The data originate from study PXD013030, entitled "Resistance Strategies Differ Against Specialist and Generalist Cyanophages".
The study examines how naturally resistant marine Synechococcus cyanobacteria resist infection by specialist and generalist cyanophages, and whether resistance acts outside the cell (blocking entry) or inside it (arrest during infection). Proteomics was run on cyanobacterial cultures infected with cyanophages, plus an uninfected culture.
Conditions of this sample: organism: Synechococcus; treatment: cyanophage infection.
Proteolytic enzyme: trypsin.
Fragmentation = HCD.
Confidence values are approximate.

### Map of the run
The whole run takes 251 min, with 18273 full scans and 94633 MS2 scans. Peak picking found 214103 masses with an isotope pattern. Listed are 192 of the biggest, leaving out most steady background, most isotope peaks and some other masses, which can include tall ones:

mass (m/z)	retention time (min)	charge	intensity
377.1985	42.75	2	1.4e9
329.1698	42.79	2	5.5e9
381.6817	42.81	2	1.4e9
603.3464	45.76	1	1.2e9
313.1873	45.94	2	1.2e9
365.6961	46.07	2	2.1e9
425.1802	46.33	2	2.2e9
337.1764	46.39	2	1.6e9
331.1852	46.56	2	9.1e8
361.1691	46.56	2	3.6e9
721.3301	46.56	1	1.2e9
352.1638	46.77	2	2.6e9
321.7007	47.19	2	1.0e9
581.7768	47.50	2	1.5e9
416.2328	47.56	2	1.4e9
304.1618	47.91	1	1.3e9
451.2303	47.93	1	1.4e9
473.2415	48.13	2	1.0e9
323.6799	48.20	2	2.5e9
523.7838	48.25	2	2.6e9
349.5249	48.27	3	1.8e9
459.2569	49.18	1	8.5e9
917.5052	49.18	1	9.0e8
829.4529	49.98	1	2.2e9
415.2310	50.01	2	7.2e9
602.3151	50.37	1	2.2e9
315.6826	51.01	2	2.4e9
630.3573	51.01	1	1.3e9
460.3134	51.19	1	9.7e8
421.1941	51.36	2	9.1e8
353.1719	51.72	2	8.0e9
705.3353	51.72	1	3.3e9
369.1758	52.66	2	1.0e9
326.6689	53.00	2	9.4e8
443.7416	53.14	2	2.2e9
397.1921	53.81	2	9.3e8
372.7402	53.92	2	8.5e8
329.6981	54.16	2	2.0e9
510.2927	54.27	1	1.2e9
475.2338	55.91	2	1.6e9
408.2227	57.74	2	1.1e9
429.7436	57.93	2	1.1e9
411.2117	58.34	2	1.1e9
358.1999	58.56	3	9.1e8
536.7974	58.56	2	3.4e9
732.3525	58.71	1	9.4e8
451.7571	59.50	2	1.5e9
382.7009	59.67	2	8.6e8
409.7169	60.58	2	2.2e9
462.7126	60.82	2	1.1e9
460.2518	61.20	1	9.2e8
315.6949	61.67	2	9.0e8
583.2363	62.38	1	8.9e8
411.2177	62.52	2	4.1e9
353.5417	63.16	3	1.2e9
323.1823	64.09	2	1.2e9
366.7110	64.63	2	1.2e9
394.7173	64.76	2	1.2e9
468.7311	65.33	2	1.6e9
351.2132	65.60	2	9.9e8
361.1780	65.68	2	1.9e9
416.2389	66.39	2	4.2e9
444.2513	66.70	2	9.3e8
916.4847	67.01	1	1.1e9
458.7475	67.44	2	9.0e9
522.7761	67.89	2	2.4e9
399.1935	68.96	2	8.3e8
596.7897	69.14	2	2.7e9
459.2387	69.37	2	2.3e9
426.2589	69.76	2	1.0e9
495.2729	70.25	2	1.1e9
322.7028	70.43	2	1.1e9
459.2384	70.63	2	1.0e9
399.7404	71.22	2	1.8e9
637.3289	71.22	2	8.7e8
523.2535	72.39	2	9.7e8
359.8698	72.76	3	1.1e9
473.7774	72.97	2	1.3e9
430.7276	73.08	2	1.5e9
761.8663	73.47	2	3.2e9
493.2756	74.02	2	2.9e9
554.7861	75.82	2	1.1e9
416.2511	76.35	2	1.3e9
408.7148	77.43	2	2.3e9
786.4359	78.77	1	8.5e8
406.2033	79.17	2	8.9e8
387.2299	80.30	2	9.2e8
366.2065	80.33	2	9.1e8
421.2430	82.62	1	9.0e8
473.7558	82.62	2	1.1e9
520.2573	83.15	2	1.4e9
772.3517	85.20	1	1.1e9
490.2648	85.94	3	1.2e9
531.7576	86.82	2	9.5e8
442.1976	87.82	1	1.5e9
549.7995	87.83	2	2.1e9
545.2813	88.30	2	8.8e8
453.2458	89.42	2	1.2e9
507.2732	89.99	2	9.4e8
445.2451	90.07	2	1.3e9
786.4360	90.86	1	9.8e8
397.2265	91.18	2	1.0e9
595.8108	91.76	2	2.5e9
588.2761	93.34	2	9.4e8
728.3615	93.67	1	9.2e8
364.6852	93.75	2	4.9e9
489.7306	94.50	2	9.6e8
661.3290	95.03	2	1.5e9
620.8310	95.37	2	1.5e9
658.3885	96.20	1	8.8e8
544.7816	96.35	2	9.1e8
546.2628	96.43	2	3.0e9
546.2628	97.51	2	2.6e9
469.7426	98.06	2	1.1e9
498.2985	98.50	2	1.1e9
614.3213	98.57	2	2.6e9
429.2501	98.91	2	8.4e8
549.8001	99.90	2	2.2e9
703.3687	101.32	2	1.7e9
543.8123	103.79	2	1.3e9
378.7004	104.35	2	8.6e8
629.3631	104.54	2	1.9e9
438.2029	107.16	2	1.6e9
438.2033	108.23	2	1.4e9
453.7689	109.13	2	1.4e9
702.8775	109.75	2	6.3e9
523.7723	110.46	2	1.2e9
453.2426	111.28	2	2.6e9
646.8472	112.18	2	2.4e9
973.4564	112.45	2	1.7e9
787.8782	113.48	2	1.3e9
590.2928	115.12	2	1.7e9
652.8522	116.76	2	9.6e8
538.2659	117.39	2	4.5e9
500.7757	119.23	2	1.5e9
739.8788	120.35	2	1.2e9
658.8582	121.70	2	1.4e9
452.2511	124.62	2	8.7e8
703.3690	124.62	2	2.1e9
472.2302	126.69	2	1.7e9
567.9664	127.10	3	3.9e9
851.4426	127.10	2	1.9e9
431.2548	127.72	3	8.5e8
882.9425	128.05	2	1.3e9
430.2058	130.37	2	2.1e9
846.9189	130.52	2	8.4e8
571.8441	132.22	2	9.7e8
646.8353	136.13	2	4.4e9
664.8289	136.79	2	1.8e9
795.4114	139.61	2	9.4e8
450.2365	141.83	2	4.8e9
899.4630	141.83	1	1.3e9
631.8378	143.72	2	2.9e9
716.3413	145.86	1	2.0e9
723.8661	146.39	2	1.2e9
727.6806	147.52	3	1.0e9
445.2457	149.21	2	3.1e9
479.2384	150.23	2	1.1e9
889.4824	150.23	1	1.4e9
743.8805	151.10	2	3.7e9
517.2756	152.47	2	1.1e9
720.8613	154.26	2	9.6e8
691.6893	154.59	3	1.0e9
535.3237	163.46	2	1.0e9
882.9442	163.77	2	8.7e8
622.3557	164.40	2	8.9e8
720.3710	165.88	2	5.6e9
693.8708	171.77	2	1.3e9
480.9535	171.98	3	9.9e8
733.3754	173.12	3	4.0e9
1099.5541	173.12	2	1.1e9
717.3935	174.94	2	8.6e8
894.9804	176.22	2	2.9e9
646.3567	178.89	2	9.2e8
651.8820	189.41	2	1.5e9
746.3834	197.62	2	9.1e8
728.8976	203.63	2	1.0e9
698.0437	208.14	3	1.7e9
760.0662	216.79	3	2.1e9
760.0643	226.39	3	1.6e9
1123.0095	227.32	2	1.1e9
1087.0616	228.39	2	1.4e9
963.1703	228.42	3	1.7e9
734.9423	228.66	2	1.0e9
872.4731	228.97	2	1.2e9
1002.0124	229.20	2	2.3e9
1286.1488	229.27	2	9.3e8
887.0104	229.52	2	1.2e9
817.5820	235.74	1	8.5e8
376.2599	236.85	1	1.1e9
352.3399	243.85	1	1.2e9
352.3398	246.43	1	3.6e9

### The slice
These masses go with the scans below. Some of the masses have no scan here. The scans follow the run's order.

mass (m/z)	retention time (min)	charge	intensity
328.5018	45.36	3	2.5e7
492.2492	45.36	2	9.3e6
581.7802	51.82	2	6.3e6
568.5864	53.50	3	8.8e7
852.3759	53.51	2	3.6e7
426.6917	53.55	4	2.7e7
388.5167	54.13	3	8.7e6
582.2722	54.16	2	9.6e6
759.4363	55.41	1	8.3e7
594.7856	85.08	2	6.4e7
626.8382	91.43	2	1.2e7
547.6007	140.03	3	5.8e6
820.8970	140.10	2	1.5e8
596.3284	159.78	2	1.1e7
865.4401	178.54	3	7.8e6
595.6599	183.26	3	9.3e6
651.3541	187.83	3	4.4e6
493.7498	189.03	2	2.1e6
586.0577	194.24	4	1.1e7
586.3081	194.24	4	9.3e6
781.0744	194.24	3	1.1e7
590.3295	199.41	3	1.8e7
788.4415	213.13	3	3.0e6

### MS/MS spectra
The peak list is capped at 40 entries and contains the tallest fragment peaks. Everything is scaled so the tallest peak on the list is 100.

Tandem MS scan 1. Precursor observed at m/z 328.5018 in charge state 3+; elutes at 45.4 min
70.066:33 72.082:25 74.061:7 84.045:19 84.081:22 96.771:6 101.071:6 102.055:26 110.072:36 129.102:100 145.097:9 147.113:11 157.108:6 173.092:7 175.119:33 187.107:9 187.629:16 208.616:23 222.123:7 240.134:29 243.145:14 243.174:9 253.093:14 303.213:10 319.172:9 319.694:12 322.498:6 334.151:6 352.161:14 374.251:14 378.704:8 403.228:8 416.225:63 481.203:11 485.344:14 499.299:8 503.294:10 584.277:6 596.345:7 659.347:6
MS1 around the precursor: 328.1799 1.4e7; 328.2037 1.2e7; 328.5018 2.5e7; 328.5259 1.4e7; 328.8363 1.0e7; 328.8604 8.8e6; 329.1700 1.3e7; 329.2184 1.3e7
Top candidate: HDVEEAKR 0.99
Matched peaks:
- imm(V), 72.08
- imm(E-H2O), 84.05
- imm(K-NH3), 84.08
- imm(E), 102.06
- imm(H), 110.07
- y1-H2O, 157.11
- y1, 175.12
- y3++, 187.63
- y4-H2O++, 243.15
- b2, 253.09
- y2, 303.21
- parent-H2O+++, 322.50
- b3-H2O, 334.15
- b3, 352.16
- y3, 374.25
- b4, 481.20
- y4, 503.29

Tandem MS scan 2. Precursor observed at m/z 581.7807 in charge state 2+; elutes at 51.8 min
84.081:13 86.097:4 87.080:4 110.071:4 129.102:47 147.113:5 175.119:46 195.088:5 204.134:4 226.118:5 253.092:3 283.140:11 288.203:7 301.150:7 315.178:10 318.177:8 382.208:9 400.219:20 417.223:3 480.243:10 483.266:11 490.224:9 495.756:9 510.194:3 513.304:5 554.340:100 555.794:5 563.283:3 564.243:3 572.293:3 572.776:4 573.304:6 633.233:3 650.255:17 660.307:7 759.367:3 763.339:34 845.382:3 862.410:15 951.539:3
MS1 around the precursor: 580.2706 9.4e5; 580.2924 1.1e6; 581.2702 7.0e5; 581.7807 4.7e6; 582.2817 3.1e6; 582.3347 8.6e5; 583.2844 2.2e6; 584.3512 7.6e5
Top candidate: GDKVLC(cam)GDNGK 0.99
Matched peaks:
- imm(K-NH3), 84.08
- imm(L/I), 86.10
- y1-H2O, 129.10
- y1, 147.11
- y2, 204.13
- b3-H2O, 283.14
- b3, 301.15
- y3, 318.18
- b4-H2O, 382.21
- b4, 400.22
- y5, 490.22
- y9++, 495.76
- b5, 513.30
- parent-H2O++, 572.78
- y6-NH3, 633.23
- y6, 650.26
- y7, 763.34
- b8, 845.38
- y8, 862.41

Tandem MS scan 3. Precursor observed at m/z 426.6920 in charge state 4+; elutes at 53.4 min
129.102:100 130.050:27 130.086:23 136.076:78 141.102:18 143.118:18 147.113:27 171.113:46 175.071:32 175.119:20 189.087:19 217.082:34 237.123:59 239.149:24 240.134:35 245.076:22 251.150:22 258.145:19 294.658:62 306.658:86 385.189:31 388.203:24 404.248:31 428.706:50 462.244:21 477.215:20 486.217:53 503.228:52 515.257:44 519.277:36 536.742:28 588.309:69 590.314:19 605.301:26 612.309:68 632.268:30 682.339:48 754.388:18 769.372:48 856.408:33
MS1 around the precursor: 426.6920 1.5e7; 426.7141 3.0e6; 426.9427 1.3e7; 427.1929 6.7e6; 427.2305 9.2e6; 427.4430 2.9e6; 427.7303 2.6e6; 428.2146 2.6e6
Top candidate: KQMDETDSSYDKEK 0.99
Matched peaks:
- y1-H2O, 129.10
- y1-NH3, 130.09
- imm(Y), 136.08
- y1, 147.11
- int SS, 175.07
- int TD-CO, 189.09
- int TD, 217.08
- b2-H2O, 239.15
- b2-NH3, 240.13
- int DE, 245.08
- y2-H2O, 258.15
- y6++, 385.19
- b3, 388.20
- y3, 404.25
- y7++, 428.71
- y8-H2O++, 477.22
- y8++, 486.22
- b4, 503.23
- y4, 519.28
- y9++, 536.74
- b5, 632.27
- y5, 682.34
- y6, 769.37
- y7, 856.41

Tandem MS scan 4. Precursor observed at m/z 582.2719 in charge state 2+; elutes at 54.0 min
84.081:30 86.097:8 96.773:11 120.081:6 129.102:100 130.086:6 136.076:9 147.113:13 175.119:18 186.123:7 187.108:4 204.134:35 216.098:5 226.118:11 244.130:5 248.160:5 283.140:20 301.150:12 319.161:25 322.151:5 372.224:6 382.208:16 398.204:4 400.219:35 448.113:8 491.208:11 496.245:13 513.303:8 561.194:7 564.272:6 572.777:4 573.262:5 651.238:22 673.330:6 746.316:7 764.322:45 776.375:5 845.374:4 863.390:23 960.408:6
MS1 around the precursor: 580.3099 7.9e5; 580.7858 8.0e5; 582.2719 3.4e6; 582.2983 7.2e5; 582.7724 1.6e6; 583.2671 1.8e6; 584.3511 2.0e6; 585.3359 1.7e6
Against scan 2, this peptide measures about 0.98 Da heavier. Recurring here: scan 2's b3, b4, b5, b8, y1 and y2. Shifted by that mass: that scan's y3 to 319.16, y5 to 491.21, y6 to 651.24, y7 to 764.32, y8 to 863.39.
Top candidate: GDKVLC(cam)GDN(deam)GK 0.99
Matched peaks:
- imm(K-NH3), 84.08
- imm(L/I), 86.10
- y1-H2O, 129.10
- y1-NH3, 130.09
- y1, 147.11
- y2-H2O, 186.12
- y2-NH3, 187.11
- y2, 204.13
- int DK, 244.13
- b3-H2O, 283.14
- b3, 301.15
- y3, 319.16
- a4, 372.22
- b4-H2O, 382.21
- b4, 400.22
- int C(cam)GDN(deam), 448.11
- y5, 491.21
- y9++, 496.25
- b5, 513.30
- parent-H2O++, 573.26
- y6, 651.24
- b6, 673.33
- y7-H2O, 746.32
- y7, 764.32
- b8, 845.37
- y8, 863.39
- b9, 960.41

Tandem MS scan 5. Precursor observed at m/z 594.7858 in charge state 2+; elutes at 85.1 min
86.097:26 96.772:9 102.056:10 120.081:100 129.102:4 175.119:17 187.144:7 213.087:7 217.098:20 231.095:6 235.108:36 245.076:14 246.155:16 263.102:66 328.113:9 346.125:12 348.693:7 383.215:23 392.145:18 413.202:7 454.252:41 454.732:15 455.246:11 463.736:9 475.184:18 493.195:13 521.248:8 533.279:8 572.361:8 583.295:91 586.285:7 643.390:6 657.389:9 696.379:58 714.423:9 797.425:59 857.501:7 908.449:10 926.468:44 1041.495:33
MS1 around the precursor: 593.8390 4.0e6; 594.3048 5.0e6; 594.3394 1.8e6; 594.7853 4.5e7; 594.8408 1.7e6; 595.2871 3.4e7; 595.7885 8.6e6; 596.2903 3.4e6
Top candidate: FDETAEAHIR 0.80
Matched peaks:
- imm(L/I), 86.10
- imm(E), 102.06
- imm(F), 120.08
- y1, 175.12
- int ET-H2O, 213.09
- int ET, 231.10
- a2, 235.11
- int DE, 245.08
- b2, 263.10
- int DET-H2O, 328.11
- int DET, 346.13
- y6++, 348.69
- b3, 392.15
- y8-H2O++, 454.73
- y8++, 463.74
- b4-H2O, 475.18
- b4, 493.20
- y9++, 521.25
- y6, 696.38
- y7, 797.43
- y8, 926.47
- y9, 1041.50

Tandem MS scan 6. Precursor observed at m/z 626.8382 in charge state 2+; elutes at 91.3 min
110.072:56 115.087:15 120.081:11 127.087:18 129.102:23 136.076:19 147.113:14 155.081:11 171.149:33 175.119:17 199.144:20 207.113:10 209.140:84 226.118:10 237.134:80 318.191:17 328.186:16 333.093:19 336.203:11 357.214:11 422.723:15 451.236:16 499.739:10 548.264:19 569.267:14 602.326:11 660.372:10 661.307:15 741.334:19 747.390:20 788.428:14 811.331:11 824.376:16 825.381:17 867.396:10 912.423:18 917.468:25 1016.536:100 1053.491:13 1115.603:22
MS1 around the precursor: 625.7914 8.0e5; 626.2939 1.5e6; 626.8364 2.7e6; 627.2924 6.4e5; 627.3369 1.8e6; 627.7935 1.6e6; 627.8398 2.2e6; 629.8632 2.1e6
Top candidate: HVVEQLVESGR 0.99
Matched peaks:
- imm(H), 110.07
- int VV-CO, 171.15
- y1, 175.12
- int VV, 199.14
- a2, 209.14
- b2, 237.13
- b3-H2O, 318.19
- int VVE, 328.19
- b3, 336.20
- y6, 660.37
- y7, 788.43
- y8, 917.47
- y9, 1016.54
- y10, 1115.60

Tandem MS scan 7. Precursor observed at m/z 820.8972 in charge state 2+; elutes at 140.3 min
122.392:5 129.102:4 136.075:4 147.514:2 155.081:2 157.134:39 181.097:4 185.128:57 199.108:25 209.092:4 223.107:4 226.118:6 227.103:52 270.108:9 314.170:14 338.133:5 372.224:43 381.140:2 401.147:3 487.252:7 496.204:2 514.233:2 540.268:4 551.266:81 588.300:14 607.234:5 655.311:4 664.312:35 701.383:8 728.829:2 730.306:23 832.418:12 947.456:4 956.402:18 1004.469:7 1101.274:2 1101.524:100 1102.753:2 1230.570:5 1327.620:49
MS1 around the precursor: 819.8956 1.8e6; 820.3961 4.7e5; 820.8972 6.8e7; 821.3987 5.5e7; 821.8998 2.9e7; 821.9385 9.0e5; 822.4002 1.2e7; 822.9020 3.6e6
Top candidate: ALEPEPGDMLTDPQK 0.99
Matched peaks:
- y1-H2O, 129.10
- int PG, 155.08
- a2, 157.13
- b2, 185.13
- int EP-CO, 199.11
- int EP-H2O, 209.09
- int PQ, 226.12
- int EP, 227.10
- int PGD, 270.11
- b3, 314.17
- y3, 372.22
- int PGDM, 401.15
- y4, 487.25
- int PEPGD, 496.20
- int PGDML, 514.23
- b5, 540.27
- y10++, 551.27
- y5, 588.30
- y12-H2O++, 655.31
- y12++, 664.31
- y6, 701.38
- y13++, 728.83
- y7, 832.42
- y8, 947.46
- y9, 1004.47
- y10, 1101.52
- y11, 1230.57
- y12, 1327.62

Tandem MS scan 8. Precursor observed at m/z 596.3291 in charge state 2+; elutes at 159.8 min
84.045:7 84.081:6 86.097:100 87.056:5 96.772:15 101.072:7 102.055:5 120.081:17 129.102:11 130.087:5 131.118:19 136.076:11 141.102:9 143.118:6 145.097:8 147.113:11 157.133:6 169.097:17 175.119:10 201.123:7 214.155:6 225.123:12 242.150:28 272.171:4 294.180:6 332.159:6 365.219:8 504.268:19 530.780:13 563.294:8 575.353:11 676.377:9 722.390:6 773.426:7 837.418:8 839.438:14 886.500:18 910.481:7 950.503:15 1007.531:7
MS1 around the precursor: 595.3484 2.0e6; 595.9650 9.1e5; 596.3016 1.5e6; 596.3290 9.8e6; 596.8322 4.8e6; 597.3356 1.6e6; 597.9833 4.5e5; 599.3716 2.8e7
Top candidate: IAPAYLFSGPR 0.99
Matched peaks:
- imm(L/I), 86.10
- imm(F), 120.08
- imm(Y), 136.08
- int AP-CO, 141.10
- a2, 157.13
- int AP, 169.10
- y1, 175.12
- y2, 272.17
- int PAY, 332.16
- y9++, 504.27
- y10-H2O++, 530.78
- y5, 563.29
- y6, 676.38
- y7, 839.44
- y8, 910.48
- y9, 1007.53

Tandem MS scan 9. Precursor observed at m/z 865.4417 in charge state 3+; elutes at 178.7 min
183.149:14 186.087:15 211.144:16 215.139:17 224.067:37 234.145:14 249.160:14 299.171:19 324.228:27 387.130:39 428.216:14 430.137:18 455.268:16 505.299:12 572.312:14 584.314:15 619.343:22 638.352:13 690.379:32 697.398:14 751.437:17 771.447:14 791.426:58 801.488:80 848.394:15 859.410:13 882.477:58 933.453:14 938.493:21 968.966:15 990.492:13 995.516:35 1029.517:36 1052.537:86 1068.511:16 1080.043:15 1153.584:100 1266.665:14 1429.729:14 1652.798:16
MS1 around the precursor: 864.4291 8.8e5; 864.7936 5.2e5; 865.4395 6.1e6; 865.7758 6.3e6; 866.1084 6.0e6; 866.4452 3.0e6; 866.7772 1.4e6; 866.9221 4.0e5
Top candidate: unassigned

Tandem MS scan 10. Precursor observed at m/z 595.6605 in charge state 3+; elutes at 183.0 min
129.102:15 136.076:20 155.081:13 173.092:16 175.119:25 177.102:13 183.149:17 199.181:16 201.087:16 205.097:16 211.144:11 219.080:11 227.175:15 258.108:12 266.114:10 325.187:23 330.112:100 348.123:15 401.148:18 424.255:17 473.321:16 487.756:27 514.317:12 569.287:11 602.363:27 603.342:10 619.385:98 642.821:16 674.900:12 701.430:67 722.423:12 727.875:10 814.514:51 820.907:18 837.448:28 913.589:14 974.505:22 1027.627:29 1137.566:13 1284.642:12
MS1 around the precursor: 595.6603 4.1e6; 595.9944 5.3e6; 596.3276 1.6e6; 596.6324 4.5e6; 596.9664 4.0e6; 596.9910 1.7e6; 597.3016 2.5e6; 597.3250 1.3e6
Top candidate: EAM(ox)AEPLNVIVEAVKR 0.95
Matched peaks:
- a2, 173.09
- y1, 175.12
- int PL-CO, 183.15
- b2, 201.09
- int PL, 211.14
- int AM(ox), 219.08
- int PLN, 325.19
- b3-H2O, 330.11
- b3, 348.12
- b4-H2O, 401.15
- int PLNV, 424.26
- y4, 473.32
- y9++, 514.32
- y5, 602.36
- y11++, 619.39
- y12-H2O++, 674.90
- y6, 701.43
- y7, 814.51
- y8, 913.59
- y9, 1027.63

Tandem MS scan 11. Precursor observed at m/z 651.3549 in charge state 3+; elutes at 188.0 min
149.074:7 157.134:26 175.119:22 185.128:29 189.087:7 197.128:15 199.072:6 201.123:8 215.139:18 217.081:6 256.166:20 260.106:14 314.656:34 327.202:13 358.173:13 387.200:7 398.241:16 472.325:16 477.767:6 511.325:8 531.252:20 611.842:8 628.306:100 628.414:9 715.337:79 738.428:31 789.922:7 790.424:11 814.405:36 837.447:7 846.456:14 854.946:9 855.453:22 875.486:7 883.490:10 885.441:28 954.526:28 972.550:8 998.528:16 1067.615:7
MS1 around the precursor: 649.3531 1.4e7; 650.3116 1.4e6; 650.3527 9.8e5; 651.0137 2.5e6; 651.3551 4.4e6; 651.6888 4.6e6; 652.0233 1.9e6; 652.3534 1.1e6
Top candidate: unassigned

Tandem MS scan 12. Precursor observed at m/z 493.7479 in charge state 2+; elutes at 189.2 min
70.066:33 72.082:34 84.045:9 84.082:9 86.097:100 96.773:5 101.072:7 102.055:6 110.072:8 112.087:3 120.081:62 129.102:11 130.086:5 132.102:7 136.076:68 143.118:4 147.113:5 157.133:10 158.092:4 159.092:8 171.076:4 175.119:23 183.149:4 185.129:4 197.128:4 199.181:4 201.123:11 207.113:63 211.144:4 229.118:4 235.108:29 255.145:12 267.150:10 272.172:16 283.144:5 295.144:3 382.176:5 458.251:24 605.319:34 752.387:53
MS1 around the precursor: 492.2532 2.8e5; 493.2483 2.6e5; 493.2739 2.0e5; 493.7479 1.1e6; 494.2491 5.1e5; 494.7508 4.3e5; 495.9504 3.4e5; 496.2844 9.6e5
Top candidate: AYFFWPR 0.99
Matched peaks:
- imm(P), 70.07
- imm(R-NH3), 112.09
- imm(F), 120.08
- imm(Y), 136.08
- y1-NH3, 158.09
- imm(W), 159.09
- y1, 175.12
- a2, 207.11
- b2, 235.11
- y2-NH3, 255.15
- int FF-CO, 267.15
- y2, 272.17
- int FF, 295.14
- b3, 382.18
- y3, 458.25
- y4, 605.32
- y5, 752.39

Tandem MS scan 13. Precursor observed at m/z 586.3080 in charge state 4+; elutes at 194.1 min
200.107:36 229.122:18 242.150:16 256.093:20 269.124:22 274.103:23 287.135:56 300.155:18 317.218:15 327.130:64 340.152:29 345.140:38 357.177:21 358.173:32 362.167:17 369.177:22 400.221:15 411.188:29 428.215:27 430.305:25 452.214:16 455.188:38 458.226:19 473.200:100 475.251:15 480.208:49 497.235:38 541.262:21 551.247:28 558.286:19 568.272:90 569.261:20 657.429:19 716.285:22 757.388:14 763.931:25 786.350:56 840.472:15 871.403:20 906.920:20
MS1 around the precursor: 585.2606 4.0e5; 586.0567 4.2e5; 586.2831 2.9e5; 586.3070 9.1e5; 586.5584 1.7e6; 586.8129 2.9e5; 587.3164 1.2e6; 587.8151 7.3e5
Top candidate: ADDREEVDQ(deam)LRAGDLGAVLGLK at M+1 0.70
Matched peaks:
- int LGA, 242.15
- a3, 274.10
- y3, 317.22
- int AGDL, 357.18
- y4, 430.31
- y7, 657.43
- b6, 716.29
- y21+++, 757.39
- y15++, 763.93
- b14++, 786.35
- b16++, 871.40
- b17++, 906.92

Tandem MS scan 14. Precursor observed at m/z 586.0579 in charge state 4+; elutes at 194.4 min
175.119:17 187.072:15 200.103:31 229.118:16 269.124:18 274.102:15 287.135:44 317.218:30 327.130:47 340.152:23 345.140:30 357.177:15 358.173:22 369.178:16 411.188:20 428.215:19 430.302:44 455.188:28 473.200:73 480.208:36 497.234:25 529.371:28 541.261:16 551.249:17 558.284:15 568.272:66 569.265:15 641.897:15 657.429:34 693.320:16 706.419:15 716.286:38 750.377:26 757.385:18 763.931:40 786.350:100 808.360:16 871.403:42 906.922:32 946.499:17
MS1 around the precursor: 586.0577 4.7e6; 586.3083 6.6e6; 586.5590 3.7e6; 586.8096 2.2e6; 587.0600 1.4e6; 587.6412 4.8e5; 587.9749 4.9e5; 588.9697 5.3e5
Top candidate: ADDREEVDQ(deam)LRAGDLGAVLGLK 0.98
Matched peaks:
- b2, 187.07
- int EV, 229.12
- a3, 274.10
- y3, 317.22
- int AGDL, 357.18
- y4, 430.30
- y5, 529.37
- y13++, 641.90
- y7, 657.43
- y14++, 706.42
- b6, 716.29
- y21+++, 757.39
- y15++, 763.93
- b14++, 786.35
- b16++, 871.40
- b17++, 906.92

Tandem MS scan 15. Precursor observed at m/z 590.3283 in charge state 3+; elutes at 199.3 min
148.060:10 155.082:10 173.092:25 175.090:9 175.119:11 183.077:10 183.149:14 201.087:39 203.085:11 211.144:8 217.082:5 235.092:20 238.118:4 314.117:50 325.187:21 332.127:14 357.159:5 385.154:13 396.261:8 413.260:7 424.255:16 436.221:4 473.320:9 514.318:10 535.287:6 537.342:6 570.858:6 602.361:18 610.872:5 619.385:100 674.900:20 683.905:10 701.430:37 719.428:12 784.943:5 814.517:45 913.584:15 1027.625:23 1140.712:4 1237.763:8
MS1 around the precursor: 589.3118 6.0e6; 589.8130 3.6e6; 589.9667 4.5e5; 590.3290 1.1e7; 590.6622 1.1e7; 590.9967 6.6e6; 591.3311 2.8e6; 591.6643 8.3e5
Relative to scan 10, this peptide measures about 16.00 Da lighter. The peaks in common include that scan's y4, y5, y6, y7, y8, y9, y9++ and y11++. Shifted by that mass: scan 10's b3 to 332.13.
Top candidate: EAMAEPLNVIVEAVKR 0.99
Matched peaks:
- a2, 173.09
- int AM-CO, 175.09
- y1, 175.12
- b2-H2O, 183.08
- int PL-CO, 183.15
- b2, 201.09
- int AM, 203.09
- int PL, 211.14
- b3-H2O, 314.12
- int PLN, 325.19
- b3, 332.13
- b4-H2O, 385.15
- int PLNV, 424.26
- y4, 473.32
- y9++, 514.32
- int PLNVI, 537.34
- y10++, 570.86
- y5, 602.36
- y11-NH3++, 610.87
- y11++, 619.39
- y12-H2O++, 674.90
- y12++, 683.91
- y6, 701.43
- y13++, 719.43
- y14++, 784.94
- y7, 814.52
- y8, 913.58
- y9, 1027.63
- y10, 1140.71
- y11, 1237.76

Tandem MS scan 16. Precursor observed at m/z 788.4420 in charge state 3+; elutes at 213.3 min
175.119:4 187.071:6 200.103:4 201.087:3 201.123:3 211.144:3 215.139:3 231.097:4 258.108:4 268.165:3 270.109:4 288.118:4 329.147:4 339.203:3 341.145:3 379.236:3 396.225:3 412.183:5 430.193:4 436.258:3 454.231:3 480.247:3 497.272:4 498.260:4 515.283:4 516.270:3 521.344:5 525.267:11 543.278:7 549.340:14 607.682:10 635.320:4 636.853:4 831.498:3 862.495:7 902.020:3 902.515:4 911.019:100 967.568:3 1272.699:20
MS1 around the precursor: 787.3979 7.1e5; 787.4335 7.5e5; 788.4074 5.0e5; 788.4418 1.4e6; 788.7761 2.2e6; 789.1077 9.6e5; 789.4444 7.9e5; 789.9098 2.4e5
Top candidate: AAGETLPPLAGIPLAIKDNLC(cam)TK 0.90
Matched peaks:
- int GE, 187.07
- b3, 200.10
- int LP, 211.14
- int TL, 215.14
- int ET, 231.10
- int AGE, 258.11
- int GIP, 268.17
- int GET-H2O, 270.11
- int GET, 288.12
- b4, 329.15
- int PLAG, 339.20
- int PPLA, 379.24
- b5-H2O, 412.18
- b5, 430.19
- int PPLAG, 436.26
- a6, 515.28
- b6-H2O, 525.27
- b6, 543.28
- int PPLAGI, 549.34
- y5, 635.32
- y11++, 636.85
- y16++, 862.50
- y17-H2O++, 902.02
- y17-NH3++, 902.52
- y17++, 911.02
- y18++, 967.57
- y11, 1272.70

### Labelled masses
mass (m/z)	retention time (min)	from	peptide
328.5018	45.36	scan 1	HDVEEAKR
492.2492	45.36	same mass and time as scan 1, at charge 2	HDVEEAKR
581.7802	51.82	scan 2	GDKVLC(cam)GDNGK
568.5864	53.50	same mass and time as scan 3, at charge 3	KQMDETDSSYDKEK
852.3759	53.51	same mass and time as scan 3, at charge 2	KQMDETDSSYDKEK
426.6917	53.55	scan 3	KQMDETDSSYDKEK
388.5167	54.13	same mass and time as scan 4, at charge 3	GDKVLC(cam)GDN(deam)GK
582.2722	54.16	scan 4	GDKVLC(cam)GDN(deam)GK
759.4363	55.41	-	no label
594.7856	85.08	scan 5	FDETAEAHIR (uncertain)
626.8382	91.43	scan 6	HVVEQLVESGR
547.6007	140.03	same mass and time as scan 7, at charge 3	ALEPEPGDMLTDPQK
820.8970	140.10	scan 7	ALEPEPGDMLTDPQK
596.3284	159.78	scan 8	IAPAYLFSGPR
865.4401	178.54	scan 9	no label
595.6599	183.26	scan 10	EAM(ox)AEPLNVIVEAVKR
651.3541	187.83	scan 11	no label
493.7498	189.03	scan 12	AYFFWPR
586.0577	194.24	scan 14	ADDREEVDQ(deam)LRAGDLGAVLGLK
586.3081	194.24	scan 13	ADDREEVDQ(deam)LRAGDLGAVLGLK at M+1 (uncertain)
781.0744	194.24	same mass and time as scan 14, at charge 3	ADDREEVDQ(deam)LRAGDLGAVLGLK
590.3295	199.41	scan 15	EAMAEPLNVIVEAVKR
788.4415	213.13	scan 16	AAGETLPPLAGIPLAIKDNLC(cam)TK